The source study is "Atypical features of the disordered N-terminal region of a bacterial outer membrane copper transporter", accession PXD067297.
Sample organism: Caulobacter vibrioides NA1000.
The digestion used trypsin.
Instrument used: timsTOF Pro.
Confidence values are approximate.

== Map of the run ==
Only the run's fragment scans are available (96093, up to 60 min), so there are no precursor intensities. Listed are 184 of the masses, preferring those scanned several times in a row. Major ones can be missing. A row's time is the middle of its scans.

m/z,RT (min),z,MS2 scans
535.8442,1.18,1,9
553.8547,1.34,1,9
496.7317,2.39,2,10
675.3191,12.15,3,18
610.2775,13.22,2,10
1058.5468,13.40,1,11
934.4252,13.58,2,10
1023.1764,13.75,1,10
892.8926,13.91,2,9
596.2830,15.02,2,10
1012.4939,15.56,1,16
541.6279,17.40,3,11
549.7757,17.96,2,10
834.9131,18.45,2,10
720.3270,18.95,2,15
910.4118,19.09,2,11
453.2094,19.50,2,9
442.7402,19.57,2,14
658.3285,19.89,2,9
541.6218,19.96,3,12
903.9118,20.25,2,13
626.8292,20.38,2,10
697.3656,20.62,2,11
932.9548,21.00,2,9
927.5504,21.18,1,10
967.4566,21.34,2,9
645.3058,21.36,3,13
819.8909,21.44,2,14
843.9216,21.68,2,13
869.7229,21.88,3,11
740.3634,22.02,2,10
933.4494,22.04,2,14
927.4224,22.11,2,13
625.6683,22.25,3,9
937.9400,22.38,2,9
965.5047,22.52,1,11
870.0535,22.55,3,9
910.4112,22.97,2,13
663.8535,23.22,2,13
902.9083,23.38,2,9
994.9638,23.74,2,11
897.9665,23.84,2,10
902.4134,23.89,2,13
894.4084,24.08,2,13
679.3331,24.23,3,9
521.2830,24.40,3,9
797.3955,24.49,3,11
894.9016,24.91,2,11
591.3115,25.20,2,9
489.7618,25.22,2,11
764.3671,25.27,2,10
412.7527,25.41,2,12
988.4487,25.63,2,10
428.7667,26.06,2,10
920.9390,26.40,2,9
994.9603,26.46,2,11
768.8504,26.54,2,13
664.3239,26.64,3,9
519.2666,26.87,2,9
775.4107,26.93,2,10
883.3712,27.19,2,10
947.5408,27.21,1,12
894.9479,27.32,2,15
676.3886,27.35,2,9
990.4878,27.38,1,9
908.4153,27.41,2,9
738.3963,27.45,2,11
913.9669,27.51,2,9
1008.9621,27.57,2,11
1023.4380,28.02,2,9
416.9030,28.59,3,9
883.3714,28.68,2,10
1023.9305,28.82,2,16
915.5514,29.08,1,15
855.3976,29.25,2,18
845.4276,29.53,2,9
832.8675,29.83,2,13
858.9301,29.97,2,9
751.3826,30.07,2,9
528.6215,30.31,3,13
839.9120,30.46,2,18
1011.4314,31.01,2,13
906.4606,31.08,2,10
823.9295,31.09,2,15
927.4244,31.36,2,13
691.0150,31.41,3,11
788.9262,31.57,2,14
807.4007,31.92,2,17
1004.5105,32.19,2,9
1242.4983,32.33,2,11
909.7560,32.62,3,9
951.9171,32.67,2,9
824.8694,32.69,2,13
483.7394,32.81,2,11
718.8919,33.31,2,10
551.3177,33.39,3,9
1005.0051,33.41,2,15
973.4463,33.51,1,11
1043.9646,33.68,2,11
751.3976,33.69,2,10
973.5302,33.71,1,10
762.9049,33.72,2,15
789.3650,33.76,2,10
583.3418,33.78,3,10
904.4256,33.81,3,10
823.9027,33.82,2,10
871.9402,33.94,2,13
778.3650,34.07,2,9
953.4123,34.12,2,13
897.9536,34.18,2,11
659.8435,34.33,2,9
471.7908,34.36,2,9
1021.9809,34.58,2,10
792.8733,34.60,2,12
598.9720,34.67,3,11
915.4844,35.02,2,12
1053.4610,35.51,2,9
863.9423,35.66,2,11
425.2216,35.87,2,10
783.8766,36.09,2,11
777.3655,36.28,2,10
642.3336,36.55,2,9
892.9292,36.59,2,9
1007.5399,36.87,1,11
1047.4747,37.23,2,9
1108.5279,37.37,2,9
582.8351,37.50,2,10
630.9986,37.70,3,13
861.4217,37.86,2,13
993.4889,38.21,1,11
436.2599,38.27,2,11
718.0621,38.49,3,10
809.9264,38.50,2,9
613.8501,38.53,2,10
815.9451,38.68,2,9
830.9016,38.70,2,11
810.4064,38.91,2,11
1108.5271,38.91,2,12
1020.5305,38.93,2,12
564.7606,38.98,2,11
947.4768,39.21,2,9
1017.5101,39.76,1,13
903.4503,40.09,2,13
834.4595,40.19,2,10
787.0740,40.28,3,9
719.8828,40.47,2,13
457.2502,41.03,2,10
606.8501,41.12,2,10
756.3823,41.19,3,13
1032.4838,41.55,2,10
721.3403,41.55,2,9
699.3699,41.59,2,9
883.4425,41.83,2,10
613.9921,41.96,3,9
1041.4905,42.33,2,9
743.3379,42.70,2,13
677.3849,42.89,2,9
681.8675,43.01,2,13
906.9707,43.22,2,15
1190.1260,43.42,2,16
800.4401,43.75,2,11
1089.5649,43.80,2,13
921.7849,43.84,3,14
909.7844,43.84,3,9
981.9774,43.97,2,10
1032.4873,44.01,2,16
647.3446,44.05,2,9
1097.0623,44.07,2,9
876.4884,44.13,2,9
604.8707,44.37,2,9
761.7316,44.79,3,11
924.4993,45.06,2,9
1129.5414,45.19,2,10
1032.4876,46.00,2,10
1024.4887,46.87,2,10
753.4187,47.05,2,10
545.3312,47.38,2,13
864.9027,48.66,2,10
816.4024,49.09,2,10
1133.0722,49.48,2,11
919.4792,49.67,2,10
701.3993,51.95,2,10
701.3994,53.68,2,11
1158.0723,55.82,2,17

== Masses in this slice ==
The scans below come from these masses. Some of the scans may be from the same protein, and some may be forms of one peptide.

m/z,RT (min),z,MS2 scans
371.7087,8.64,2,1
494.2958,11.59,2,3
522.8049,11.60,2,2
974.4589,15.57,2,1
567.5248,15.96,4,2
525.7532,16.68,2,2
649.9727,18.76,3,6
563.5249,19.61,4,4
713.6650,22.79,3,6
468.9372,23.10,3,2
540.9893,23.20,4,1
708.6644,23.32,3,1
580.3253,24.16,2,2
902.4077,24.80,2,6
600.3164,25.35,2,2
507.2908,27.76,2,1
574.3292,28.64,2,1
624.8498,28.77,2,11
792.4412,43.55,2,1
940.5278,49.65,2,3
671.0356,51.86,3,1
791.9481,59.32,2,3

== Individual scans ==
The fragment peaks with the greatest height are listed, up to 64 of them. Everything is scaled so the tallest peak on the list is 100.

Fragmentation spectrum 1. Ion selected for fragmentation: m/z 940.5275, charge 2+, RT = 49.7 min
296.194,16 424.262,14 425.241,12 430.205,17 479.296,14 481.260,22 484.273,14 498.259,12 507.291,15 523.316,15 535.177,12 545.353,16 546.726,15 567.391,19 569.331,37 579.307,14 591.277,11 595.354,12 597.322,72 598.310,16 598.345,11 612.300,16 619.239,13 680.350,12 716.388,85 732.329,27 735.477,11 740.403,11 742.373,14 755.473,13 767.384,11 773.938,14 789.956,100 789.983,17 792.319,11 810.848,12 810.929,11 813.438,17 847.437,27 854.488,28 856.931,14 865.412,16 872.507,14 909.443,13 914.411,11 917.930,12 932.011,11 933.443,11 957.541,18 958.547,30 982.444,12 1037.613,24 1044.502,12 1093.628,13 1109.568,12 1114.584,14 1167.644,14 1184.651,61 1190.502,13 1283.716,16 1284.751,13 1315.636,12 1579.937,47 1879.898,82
Putative peptide: TAEPVVVQVLQGDNAVLK
Match probability: 85%
Annotated peaks: 716.388: y7; 957.541: y9; 1184.651: y11; 1283.716: y12; 789.956: y15++; 854.488: y16++; 498.259: b5; 597.322: b6; 1167.644: y11-NH3; 579.307: b6-H2O; 932.011: prec-NH3++; 296.194: internal PVV

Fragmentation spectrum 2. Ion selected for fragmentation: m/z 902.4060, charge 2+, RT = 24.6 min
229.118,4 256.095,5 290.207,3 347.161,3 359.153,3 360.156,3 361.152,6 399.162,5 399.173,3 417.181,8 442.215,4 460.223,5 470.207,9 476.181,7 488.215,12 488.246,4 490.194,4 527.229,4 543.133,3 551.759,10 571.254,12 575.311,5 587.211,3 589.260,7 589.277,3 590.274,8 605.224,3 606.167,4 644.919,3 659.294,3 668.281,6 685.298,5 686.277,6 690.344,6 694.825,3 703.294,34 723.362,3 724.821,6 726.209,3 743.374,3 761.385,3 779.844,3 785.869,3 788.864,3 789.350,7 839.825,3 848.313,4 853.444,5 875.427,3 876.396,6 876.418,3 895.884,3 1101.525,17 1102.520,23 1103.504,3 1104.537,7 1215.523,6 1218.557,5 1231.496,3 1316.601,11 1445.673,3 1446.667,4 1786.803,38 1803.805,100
Putative peptide: EVMGATNPENADEGTIR
Match probability: 90%
Annotated peaks: 575.311: y5; 690.344: y6; 761.385: y7; 875.427: y8; 1101.525: y10; 1316.601: y12; 229.118: b2; 360.156: b3; 417.181: b4; 488.215: b5; 589.260: b6; 743.374: y7-H2O; 779.844: y15-NH3++; 399.173: b4-H2O; 470.207: b5-H2O; 571.254: b6-H2O; 685.298: b7-H2O; 686.277: b7-NH3; 460.223: a5; 1803.805: prec; 361.152: internal MGAT

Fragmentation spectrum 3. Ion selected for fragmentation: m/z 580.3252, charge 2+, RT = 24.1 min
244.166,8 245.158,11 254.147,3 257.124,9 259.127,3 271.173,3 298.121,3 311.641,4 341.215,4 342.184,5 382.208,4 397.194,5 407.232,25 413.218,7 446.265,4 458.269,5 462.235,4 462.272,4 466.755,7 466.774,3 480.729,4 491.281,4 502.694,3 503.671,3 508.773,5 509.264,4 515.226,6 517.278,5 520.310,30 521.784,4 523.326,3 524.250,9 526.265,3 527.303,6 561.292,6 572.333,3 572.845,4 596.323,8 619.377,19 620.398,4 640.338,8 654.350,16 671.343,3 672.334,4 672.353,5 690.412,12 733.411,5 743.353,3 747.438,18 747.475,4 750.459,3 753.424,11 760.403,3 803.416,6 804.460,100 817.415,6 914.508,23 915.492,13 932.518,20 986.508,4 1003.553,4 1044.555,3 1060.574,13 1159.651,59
Putative peptide: VGAQGGAVLYPK
Match probability: 99%
Annotated peaks: 244.166: y2; 407.232: y3; 520.310: y4; 619.377: y5; 690.412: y6; 747.438: y7; 804.460: y8; 932.518: y9; 466.755: y9++; 1003.553: y10; 1060.574: y11; 413.218: b5; 640.338: b8; 753.424: b9; 915.492: y9-NH3; 524.250: b7-NH3; 1159.651: prec; 257.124: internal GAQ; 341.215: internal GAVL

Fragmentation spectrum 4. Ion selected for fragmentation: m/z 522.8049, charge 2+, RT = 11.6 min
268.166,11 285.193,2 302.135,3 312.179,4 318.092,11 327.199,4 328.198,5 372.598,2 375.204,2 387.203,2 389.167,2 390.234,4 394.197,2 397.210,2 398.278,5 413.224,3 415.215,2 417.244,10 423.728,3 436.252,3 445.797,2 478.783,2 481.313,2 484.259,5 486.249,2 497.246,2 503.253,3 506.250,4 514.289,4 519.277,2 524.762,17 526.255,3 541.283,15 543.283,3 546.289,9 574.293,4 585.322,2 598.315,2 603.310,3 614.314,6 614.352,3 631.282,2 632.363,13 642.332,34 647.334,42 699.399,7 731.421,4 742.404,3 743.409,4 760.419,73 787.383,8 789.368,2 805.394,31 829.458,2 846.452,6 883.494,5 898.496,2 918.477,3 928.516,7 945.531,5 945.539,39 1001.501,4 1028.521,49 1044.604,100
Putative peptide: VK[+57.0215]LTEAQAK
Match probability: 90%
Annotated peaks: 417.244: y4; 546.289: y5; 647.334: y6; 760.419: y7; 945.539: y8; 285.193: b2; 398.278: b3; 699.399: b6; 898.496: b8; 328.198: y3-H2O; 742.404: y7-H2O; 928.516: y8-NH3; 268.166: b2-NH3; 481.313: b4-H2O; 514.289: prec-NH3++; 1044.604: prec; 302.135: internal TEA; 415.215: internal LTEA

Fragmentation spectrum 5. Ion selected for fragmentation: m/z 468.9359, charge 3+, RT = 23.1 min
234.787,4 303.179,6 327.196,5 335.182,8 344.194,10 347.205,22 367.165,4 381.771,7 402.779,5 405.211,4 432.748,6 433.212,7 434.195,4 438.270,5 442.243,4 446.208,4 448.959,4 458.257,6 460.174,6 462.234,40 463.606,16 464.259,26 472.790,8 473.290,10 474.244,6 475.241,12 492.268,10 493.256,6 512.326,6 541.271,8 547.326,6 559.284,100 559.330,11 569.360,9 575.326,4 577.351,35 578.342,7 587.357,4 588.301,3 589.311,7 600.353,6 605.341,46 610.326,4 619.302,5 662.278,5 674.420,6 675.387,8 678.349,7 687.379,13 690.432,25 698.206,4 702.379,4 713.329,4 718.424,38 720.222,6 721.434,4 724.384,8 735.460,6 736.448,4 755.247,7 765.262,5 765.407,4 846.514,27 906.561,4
Putative peptide: RTFSIIKPDATR
Match probability: 90%
Annotated peaks: 347.205: y3; 462.234: y4; 559.284: y5; 687.379: y6; 344.194: y6++; 605.341: b5; 303.179: b5++; 718.424: b6; 846.514: b7; 541.271: y5-H2O; 335.182: y6-H2O++; 474.244: b4-H2O; 577.351: a5; 690.432: a6

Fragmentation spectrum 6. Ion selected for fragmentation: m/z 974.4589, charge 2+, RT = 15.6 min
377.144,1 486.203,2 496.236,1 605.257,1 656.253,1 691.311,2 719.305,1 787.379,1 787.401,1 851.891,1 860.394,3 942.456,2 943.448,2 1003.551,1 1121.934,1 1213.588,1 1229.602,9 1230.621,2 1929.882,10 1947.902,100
Putative peptide: EVM[+15.9949]GATNPENADEGTIRK
Match probability: 60%
Annotated peaks: 1229.602: y11; 860.394: y16++; 605.257: b6; 719.305: b7; 851.891: y16-NH3++; 486.203: b5-H2O; 691.311: a7; 942.456: prec-CH4SO++; 1947.902: prec

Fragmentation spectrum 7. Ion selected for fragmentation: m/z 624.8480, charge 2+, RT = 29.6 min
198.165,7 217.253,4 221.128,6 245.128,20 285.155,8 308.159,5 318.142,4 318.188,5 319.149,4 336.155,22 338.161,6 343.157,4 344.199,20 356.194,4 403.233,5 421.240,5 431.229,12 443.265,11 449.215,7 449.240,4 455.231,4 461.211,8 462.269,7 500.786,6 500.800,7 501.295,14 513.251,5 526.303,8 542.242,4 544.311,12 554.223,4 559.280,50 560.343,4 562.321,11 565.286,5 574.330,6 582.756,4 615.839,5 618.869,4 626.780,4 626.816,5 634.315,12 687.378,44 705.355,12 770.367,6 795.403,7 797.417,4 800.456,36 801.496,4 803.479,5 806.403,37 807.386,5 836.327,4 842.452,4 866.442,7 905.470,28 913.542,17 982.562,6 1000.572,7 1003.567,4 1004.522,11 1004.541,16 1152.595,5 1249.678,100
Relative to scan 5, the neutral mass is about 156.10 Da lighter. The peaks in common include scan 5's y5, y6 and y6++. Shifted by that mass: that scan's b5 to 449.240 (b4 here), b6 to 562.321 (b5 here).
Putative peptide: TFSIIKPDATR
Match probability: 99%
Annotated peaks: 559.280: y5; 687.378: y6; 344.199: y6++; 800.456: y7; 913.542: y8; 1000.572: y9; 500.800: y9++; 574.330: y10++; 336.155: b3; 449.240: b4; 562.321: b5; 982.562: y9-H2O; 318.142: b3-H2O; 431.229: b4-H2O; 544.311: b5-H2O; 221.128: a2; 308.159: a3; 615.839: prec-H2O++

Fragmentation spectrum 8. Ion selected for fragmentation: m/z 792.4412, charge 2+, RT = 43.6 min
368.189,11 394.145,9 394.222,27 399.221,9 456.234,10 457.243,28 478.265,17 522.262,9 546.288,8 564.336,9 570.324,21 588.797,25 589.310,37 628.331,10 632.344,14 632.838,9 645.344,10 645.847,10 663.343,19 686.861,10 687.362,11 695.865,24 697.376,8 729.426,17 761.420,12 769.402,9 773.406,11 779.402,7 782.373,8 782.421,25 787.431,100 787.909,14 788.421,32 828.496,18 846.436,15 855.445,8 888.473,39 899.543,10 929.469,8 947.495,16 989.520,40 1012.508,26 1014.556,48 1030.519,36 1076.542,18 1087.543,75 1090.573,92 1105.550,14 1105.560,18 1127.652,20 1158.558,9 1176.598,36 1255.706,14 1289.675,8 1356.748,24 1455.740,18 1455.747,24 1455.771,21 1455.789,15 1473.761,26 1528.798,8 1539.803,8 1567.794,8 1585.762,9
Putative peptide: NLTGAIN[+0.9840]AVIEAAGLR
Match probability: 90%
Annotated peaks: 729.426: y7; 828.496: y8; 899.543: y9; 1014.556: y10; 1127.652: y11; 564.336: y11++; 1255.706: y13; 1356.748: y14; 457.243: b5; 570.324: b6; 855.445: b9; 368.189: b4-H2O

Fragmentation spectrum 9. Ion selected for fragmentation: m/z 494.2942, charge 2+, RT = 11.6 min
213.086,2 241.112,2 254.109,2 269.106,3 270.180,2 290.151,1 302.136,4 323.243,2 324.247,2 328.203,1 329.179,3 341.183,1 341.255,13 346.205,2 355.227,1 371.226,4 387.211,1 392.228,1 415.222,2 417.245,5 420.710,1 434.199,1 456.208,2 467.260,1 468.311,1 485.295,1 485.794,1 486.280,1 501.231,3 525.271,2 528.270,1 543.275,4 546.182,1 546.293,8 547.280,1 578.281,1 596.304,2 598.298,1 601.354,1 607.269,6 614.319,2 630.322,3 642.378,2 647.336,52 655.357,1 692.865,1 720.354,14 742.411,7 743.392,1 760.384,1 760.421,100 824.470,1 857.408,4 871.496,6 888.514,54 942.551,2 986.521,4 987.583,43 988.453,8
Relative to scan 4, this peptide measures about 57.02 Da lighter. The peaks in common include that scan's y4, y5, y6 and y7. Moved by the same mass: scan 4's b3 to 341.255, b6 to 642.378, y8 to 888.514.
Putative peptide: VKLTEAQAK
Match probability: 99%
Annotated peaks: 346.205: y3; 417.245: y4; 546.293: y5; 647.336: y6; 760.421: y7; 888.514: y8; 341.255: b3; 642.378: b6; 329.179: y3-NH3; 742.411: y7-H2O; 743.392: y7-NH3; 871.496: y8-NH3; 323.243: b3-H2O; 485.295: prec-H2O++; 987.583: prec; 302.136: internal TEA; 415.222: internal LTEA; 485.794: prec-H2O++ isotope

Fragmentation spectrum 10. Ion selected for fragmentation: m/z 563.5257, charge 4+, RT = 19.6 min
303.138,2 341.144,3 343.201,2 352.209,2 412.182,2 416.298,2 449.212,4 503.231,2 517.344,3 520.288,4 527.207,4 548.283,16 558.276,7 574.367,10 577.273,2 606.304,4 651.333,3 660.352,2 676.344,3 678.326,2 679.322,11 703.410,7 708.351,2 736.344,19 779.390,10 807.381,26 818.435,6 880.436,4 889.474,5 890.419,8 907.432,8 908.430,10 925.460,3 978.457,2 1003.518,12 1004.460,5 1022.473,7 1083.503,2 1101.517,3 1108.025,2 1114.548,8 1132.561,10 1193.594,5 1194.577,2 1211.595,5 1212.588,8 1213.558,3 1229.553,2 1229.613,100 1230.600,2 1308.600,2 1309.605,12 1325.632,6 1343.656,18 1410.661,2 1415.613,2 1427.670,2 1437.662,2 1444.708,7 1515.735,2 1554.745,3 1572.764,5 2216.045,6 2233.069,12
Putative peptide: YREVMGATNPENADEGTIRK
Match probability: 98%
Annotated peaks: 416.298: y3; 517.344: y4; 574.367: y5; 703.410: y6; 352.209: y6++; 818.435: y7; 889.474: y8; 1003.518: y9; 1132.561: y10; 1229.613: y11; 1343.656: y12; 1444.708: y13; 1515.735: y14; 1572.764: y15; 449.212: b3; 548.283: b4; 679.322: b5; 736.344: b6; 807.381: b7; 908.430: b8; 1022.473: b9; 343.201: y6-H2O++; 1114.548: y10-H2O; 558.276: y10-NH3++; 1211.595: y11-H2O; 1212.588: y11-NH3; 606.304: y11-H2O++; 1427.670: y13-NH3; 1554.745: y15-H2O; 890.419: b8-H2O; 1004.460: b9-H2O; 503.231: b9-NH3++; 1101.517: b10-H2O; 520.288: a4; 651.333: a5; 708.351: a6; 779.390: a7; 880.436: a8; 341.144: internal NPE; 412.182: internal PENA; 527.207: internal PENAD

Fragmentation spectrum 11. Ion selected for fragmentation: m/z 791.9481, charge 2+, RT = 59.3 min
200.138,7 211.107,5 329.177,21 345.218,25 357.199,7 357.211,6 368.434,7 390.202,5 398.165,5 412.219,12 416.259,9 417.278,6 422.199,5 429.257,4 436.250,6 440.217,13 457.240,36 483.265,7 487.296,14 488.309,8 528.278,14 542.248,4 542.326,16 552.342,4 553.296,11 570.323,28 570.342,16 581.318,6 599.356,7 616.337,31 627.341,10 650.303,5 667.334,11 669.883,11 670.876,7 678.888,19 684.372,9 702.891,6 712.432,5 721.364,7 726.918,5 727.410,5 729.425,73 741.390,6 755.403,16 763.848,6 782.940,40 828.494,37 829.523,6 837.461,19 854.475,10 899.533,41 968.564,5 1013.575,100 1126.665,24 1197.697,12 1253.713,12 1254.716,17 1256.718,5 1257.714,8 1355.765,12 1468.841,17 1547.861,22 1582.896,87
Relative to scan 8, the neutral mass is about 0.99 Da lighter. The peaks in common include that scan's b5, b6, y7, y8 and y9. Shifted by that mass: scan 8's b9 to 854.475, y10 to 1013.575, y11 to 1126.665, y13 to 1254.716, y14 to 1355.765.
Putative peptide: NLTGAINAVIEAAGLR
Match probability: 99%
Annotated peaks: 345.218: y3; 416.259: y4; 487.296: y5; 616.337: y6; 729.425: y7; 828.494: y8; 899.533: y9; 1013.575: y10; 1126.665: y11; 1197.697: y12; 599.356: y12++; 1254.716: y13; 1355.765: y14; 1468.841: y15; 329.177: b3; 457.240: b5; 570.323: b6; 684.372: b7; 755.403: b8; 854.475: b9; 669.883: y14-NH3++; 211.107: b2-NH3; 440.217: b5-NH3; 553.296: b6-NH3; 667.334: b7-NH3; 837.461: b9-NH3; 200.138: a2; 542.326: a6; 727.410: a8; 782.940: prec-H2O++; 1582.896: prec

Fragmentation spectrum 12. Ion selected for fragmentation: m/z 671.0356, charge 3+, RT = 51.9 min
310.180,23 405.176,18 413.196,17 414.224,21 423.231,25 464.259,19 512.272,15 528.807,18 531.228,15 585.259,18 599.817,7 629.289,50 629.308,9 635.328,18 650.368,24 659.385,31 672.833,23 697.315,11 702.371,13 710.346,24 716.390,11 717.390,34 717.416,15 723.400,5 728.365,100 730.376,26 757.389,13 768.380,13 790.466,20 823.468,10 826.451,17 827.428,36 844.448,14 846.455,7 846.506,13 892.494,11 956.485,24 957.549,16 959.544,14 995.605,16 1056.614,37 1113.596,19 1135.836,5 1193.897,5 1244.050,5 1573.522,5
Against scan 1, the neutral mass is about 131.04 Da heavier. The peaks in common include scan 1's y7 and y9. Moved by the same mass: scan 1's b5 to 629.289 (b6 here), b6 to 728.365 (b7 here).
Putative peptide: MTAEPVVVQVLQGDNAVLK
Match probability: 90%
Annotated peaks: 659.385: y6; 716.390: y7; 844.448: y8; 957.549: y9; 1056.614: y10; 528.807: y10++; 629.289: b6; 728.365: b7; 827.428: b8; 826.451: y8-H2O; 414.224: y8-NH3++; 710.346: b7-H2O

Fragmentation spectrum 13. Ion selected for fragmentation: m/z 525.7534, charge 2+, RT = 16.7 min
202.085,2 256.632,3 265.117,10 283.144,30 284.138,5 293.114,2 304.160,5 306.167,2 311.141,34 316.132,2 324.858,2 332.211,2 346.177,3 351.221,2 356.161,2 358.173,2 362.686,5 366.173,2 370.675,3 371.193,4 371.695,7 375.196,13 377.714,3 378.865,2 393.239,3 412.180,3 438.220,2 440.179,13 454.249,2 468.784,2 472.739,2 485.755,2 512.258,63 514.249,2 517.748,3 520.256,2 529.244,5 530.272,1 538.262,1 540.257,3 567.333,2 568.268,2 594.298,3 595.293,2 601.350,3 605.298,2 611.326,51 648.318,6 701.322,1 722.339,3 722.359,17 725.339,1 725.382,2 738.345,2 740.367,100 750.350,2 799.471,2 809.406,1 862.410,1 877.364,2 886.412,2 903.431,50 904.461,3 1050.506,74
Putative peptide: FYEVHAER
Match probability: 99%
Annotated peaks: 304.160: y2; 375.196: y3; 512.258: y4; 256.632: y4++; 611.326: y5; 306.167: y5++; 740.367: y6; 903.431: y7; 311.141: b2; 440.179: b3; 358.173: y3-NH3; 594.298: y5-NH3; 722.359: y6-H2O; 886.412: y7-NH3; 283.144: a2; 1050.506: prec; 265.117: internal YE-CO; 293.114: internal YE; 529.244: internal YEVH

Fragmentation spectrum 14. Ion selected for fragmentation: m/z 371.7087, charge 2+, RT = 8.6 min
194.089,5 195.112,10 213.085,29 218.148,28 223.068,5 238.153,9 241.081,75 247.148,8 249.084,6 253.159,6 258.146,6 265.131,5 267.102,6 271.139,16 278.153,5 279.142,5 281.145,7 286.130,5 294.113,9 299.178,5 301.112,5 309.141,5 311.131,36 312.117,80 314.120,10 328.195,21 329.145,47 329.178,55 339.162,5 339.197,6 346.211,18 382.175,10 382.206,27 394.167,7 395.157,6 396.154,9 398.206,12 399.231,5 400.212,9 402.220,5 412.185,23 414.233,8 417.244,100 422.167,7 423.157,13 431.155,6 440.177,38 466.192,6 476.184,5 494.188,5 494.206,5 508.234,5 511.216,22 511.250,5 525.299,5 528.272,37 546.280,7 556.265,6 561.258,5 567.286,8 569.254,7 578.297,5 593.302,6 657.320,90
Putative peptide: LTE[-18.0106]AQAK
Match probability: 70%
Competing matches: LT[-18.0106]EAQAK, 20%
Annotated peaks (best match): 218.148: y2; 346.211: y3; 417.244: y4; 528.272: y5; 329.178: y3-NH3; 400.212: y4-NH3; 511.250: y5-NH3; 508.234: b5-NH3; 578.297: b6-H2O; 271.139: internal AQA; 382.175: internal E[-18.0106]AQA; 412.185: internal TE[-18.0106]AQ

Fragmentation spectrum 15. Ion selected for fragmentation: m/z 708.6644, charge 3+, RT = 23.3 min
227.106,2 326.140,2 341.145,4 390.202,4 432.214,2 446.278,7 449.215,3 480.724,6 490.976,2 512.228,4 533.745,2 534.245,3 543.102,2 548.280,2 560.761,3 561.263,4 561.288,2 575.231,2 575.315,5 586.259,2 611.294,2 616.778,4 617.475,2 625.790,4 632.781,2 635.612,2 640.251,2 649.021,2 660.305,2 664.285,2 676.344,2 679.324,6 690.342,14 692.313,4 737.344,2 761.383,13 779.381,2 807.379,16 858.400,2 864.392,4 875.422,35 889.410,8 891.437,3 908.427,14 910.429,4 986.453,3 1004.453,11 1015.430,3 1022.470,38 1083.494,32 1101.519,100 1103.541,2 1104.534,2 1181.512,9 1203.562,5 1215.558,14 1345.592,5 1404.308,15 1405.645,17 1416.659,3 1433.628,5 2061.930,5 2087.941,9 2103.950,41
Putative peptide: YREVMGATNPENADEGTIR selected as M+1
Match probability: 90%
Annotated peaks: 446.278: y4; 575.315: y5; 690.342: y6; 761.383: y7; 875.422: y8; 1004.453: y9; 1101.519: y10; 1215.558: y11; 449.215: b3; 548.280: b4; 679.324: b5; 807.379: b7; 908.427: b8; 1022.470: b9; 1433.628: b13; 858.400: y8-NH3; 986.453: y9-H2O; 1083.494: y10-H2O; 1345.592: b12-NH3; 1405.645: a13; 341.145: internal NPE

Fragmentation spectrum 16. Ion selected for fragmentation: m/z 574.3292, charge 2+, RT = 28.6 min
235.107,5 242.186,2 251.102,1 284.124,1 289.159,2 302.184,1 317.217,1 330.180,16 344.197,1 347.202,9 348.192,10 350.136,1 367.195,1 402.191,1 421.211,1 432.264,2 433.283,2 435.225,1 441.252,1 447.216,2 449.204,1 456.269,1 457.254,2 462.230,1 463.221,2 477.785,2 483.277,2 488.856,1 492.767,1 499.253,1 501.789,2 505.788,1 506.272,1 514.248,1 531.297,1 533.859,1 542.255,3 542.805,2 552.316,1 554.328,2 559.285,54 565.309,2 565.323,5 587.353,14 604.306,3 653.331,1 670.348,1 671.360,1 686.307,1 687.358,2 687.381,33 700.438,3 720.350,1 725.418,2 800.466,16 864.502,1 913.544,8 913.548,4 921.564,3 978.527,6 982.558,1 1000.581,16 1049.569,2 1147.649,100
Against scan 7, the neutral mass is about 101.04 Da lighter. The peaks in common include that scan's y5, y6, y6++, y7, y8 and y9.
Putative peptide: FSIIKPDATR
Match probability: 99%
Annotated peaks: 347.202: y3; 462.230: y4; 559.285: y5; 687.381: y6; 344.197: y6++; 800.466: y7; 913.548: y8; 1000.581: y9; 235.107: b2; 348.192: b3; 542.255: y5-NH3; 670.348: y6-NH3; 982.558: y9-H2O; 330.180: b3-H2O; 565.323: prec-H2O++; 1147.649: prec; 242.186: internal IK; 284.124: internal PDA

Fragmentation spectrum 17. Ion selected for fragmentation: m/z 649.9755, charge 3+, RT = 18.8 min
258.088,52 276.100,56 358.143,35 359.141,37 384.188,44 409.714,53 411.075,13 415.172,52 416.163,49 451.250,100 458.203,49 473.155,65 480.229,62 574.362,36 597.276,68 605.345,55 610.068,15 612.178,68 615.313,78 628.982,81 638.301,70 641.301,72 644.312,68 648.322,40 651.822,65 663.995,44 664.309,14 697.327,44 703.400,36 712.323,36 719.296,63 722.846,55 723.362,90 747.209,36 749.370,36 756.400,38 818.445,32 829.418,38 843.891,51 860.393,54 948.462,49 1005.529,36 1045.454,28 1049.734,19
Compared with scan 10, this peptide measures about 303.17 Da lighter. The peaks in common include that scan's y5 and y6. Moved by the same mass: that scan's b9 to 719.296 (b7 here).
Putative peptide: EVM[+15.9949]GATNPENADEGTIRK
Match probability: 90%
Annotated peaks: 574.362: y5; 703.400: y6; 409.714: y7++; 615.313: y11++; 722.846: y13++; 860.393: y16++; 719.296: b7; 749.370: y14-H2O++; 358.143: b3-H2O; 276.100: internal M[+15.9949]GA

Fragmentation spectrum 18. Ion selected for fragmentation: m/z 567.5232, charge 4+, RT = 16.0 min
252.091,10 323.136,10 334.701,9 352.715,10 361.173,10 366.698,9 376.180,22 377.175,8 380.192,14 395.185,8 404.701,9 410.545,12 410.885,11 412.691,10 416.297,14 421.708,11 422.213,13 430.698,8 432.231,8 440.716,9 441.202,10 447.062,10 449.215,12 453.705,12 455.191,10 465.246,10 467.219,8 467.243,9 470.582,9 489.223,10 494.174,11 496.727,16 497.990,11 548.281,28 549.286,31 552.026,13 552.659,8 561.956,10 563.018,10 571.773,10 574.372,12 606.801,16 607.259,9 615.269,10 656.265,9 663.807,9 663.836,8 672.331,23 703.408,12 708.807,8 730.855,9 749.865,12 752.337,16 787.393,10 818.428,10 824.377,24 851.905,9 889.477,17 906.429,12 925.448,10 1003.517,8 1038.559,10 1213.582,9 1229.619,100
Against scan 10, the neutral mass is about 15.99 Da heavier. Shared peaks include that scan's b4, y3, y5, y6, y7, y8, y9 and y11. Moved by the same mass: scan 10's b6 to 752.337.
Putative peptide: YREVM[+15.9949]GATNPENADEGTIRK
Match probability: 99%
Annotated peaks: 416.297: y3; 574.372: y5; 703.408: y6; 818.428: y7; 889.477: y8; 1003.517: y9; 1229.619: y11; 410.545: y11+++; 672.331: y12++; 449.215: b3; 548.281: b4; 752.337: b6; 606.801: y11-NH3++; 663.807: y12-NH3++; 749.865: y14-NH3++; 851.905: y16-NH3++; 906.429: b8-H2O; 453.705: b8-H2O++; 563.018: prec-H2O++++; 455.191: internal NPEN

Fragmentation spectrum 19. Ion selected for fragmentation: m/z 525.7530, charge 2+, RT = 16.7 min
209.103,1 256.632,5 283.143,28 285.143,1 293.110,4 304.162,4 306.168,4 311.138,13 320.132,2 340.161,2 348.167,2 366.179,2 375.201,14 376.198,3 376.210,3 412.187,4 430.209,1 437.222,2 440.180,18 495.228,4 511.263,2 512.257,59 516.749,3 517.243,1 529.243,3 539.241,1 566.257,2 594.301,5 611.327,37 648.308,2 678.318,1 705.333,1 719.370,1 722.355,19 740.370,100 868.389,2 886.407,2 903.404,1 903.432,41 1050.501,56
The same precursor as scan 13 and at about the same time. Recurring here: that scan's y2, y3, y4, y4++, y5, y5++, y6 and y7.
Putative peptide: FYEVHAER
Match probability: 99%
Annotated peaks: 304.162: y2; 375.201: y3; 512.257: y4; 256.632: y4++; 611.327: y5; 306.168: y5++; 740.370: y6; 903.432: y7; 311.138: b2; 440.180: b3; 495.228: y4-NH3; 594.301: y5-NH3; 722.355: y6-H2O; 886.407: y7-NH3; 283.143: a2; 412.187: a3; 516.749: prec-H2O++; 517.243: prec-NH3++; 1050.501: prec; 209.103: internal HA; 348.167: internal EVH-H2O; 366.179: internal EVH; 529.243: internal YEVH

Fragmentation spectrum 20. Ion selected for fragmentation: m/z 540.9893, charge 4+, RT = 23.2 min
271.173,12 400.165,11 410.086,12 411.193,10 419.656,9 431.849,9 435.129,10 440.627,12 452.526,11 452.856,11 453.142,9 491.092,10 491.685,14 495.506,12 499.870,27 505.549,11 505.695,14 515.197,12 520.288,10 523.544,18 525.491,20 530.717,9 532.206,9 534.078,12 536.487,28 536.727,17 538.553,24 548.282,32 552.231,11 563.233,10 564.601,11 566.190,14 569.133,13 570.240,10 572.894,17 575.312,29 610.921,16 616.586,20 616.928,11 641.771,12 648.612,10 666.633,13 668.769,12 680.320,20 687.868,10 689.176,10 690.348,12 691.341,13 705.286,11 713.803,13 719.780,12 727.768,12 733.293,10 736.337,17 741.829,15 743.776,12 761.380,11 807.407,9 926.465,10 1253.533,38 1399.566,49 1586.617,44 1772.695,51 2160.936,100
Against scan 10, the neutral mass is about 90.15 Da lighter. Recurring here: that scan's b4 and b6. Moved by the same mass: that scan's y12 to 1253.533 (y11 here).
Putative peptide: YREVMGATNPENADEGTIR plus a potassium ion in place of a proton (+37.956 Da), site not determined
Match probability: 90%
Annotated peaks: 575.312: y5; 690.348: y6; 761.380: y7; 570.240: y10++; 1253.533: y11; 741.829: y14++; 666.633: y18+++; 548.282: b4; 736.337: b6; 1586.617: b14; 1772.695: b16; 271.173: y2-NH3; 668.769: y12-H2O++; 733.293: y14-NH3++; 520.288: a4; 536.487: prec-H2O++++; 536.727: prec-NH3++++; 2160.936: prec

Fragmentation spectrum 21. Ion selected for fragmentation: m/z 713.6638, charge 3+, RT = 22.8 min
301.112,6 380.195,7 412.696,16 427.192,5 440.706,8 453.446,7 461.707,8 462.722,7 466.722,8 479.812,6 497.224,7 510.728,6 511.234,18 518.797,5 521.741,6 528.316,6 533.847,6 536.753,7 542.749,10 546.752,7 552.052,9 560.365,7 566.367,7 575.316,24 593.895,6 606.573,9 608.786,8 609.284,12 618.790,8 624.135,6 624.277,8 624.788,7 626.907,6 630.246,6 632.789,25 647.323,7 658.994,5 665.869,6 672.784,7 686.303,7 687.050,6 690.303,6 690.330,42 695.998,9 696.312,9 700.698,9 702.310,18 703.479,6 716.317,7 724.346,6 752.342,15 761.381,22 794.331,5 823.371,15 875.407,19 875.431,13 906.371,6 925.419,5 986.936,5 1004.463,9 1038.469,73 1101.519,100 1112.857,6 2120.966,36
Against scan 18, this peptide measures about 128.09 Da lighter. Shared peaks include that scan's b6. Shifted by that mass: scan 18's y6 to 575.316 (y5 here), y7 to 690.330 (y6 here), y8 to 761.381 (y7 here), y9 to 875.431 (y8 here), y11 to 1101.519 (y10 here).
Putative peptide: YREVM[+15.9949]GATNPENADEGTIR
Match probability: 99%
Annotated peaks: 575.316: y5; 690.330: y6; 761.381: y7; 875.431: y8; 1004.463: y9; 1101.519: y10; 752.342: b6; 823.371: b7; 462.722: b8++; 1038.469: b9; 632.789: b11++; 542.749: y10-NH3++; 510.728: b9-H2O++; 511.234: b9-NH3++; 624.277: b11-NH3++; 716.317: b13-H2O++; 724.346: a6

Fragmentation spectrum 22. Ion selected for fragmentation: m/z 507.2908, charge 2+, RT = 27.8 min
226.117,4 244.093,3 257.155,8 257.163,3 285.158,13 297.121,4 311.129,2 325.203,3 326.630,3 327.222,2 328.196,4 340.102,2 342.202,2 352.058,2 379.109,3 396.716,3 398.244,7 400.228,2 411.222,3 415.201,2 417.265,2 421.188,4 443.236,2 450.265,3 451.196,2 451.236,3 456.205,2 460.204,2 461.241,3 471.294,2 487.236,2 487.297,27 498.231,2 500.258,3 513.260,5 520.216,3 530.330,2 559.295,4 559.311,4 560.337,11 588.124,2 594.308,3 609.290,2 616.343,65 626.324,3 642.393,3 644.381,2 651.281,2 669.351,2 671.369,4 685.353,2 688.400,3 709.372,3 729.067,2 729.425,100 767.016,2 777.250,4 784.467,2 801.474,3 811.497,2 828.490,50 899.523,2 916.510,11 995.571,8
Compared with scan 11, this peptide measures about 569.31 Da lighter. Recurring here: scan 11's y5, y6, y7, y8 and y9. Shifted by that mass: scan 11's b9 to 285.158 (b3 here).
Putative peptide: NAVIEAAGLR
Match probability: 99%
Annotated peaks: 487.297: y5; 616.343: y6; 729.425: y7; 828.490: y8; 899.523: y9; 450.265: y9++; 285.158: b3; 398.244: b4; 669.351: b7; 328.196: y3-NH3; 257.163: a3; 342.202: internal VIE

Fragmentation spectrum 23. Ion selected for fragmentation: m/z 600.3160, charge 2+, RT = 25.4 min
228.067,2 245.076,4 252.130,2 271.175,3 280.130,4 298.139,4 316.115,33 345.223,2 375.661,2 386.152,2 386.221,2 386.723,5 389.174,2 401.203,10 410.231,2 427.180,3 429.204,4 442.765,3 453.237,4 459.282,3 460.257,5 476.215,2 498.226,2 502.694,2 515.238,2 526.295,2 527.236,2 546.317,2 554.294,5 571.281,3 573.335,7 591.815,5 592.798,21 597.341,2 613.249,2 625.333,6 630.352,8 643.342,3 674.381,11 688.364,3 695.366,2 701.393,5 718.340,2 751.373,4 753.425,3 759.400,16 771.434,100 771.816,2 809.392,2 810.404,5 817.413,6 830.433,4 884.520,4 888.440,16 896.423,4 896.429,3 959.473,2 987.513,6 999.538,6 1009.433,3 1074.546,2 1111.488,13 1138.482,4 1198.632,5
Putative peptide: AEDLPGASGALAK
Match probability: 90%
Annotated peaks: 546.317: y6; 674.381: y8; 771.434: y9; 386.221: y9++; 884.520: y10; 442.765: y10++; 999.538: y11; 316.115: b3; 429.204: b4; 753.425: y9-H2O; 401.203: a4; 591.815: prec-NH3++; 245.076: internal ED
Probably mixed in: QLEEAGADIVR/2 at m/z 600.81, with 573.335: y5; 630.352: y6; 701.393: y7; 830.433: y8; 959.473: y9

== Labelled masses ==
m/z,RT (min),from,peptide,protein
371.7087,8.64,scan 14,LTE[-18.0106]AQAK (site uncertain),ndk
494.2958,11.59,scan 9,VKLTEAQAK,ndk
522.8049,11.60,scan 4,VK[+57.0215]LTEAQAK,ndk
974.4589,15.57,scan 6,EVM[+15.9949]GATNPENADEGTIRK (uncertain),"ndk, if the peptide is right"
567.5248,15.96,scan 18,YREVM[+15.9949]GATNPENADEGTIRK,ndk
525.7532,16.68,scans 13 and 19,FYEVHAER,ndk
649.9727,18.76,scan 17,EVM[+15.9949]GATNPENADEGTIRK,ndk
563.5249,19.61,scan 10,YREVMGATNPENADEGTIRK,ndk
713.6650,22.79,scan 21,YREVM[+15.9949]GATNPENADEGTIR,ndk
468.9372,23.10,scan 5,RTFSIIKPDATR,ndk
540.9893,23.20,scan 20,"YREVMGATNPENADEGTIR and a potassium ion in place of a proton (+37.956 Da), position not fixed by the fragments",ndk
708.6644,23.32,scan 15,YREVMGATNPENADEGTIR selected as M+1,ndk
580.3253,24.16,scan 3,VGAQGGAVLYPK,Glyoxalase family protein (A0A0H3CAM2)
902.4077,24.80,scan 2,EVMGATNPENADEGTIR,ndk
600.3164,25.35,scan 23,AEDLPGASGALAK,Glyoxalase family protein (A0A0H3CAM2)
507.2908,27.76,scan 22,NAVIEAAGLR,ndk
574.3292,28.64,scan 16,FSIIKPDATR,ndk
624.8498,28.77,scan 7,TFSIIKPDATR,ndk
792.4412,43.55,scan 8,NLTGAIN[+0.9840]AVIEAAGLR,ndk
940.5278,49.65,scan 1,TAEPVVVQVLQGDNAVLK,ndk
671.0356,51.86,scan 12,MTAEPVVVQVLQGDNAVLK,ndk
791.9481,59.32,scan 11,NLTGAINAVIEAAGLR,ndk

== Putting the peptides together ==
- Scans 1, 2, 4, 5, 7, 8, 9, 10, 11, 12, 13, 14, 15, 16, 17, 18, 19, 20, 21 and 22: 14 peptides of Nucleoside diphosphate kinase (ndk, B8GW43). These scans cover residues 4-15, 17-32, 39-47, 49-56 and 66-104 of its 139 residues. Scan 6 may belong here too.
- Scans 3 and 23: 2 peptides of Glyoxalase family protein (CCNA_01911, A0A0H3CAM2). These scans cover residues 46-58 and 85-96 of its 123 residues.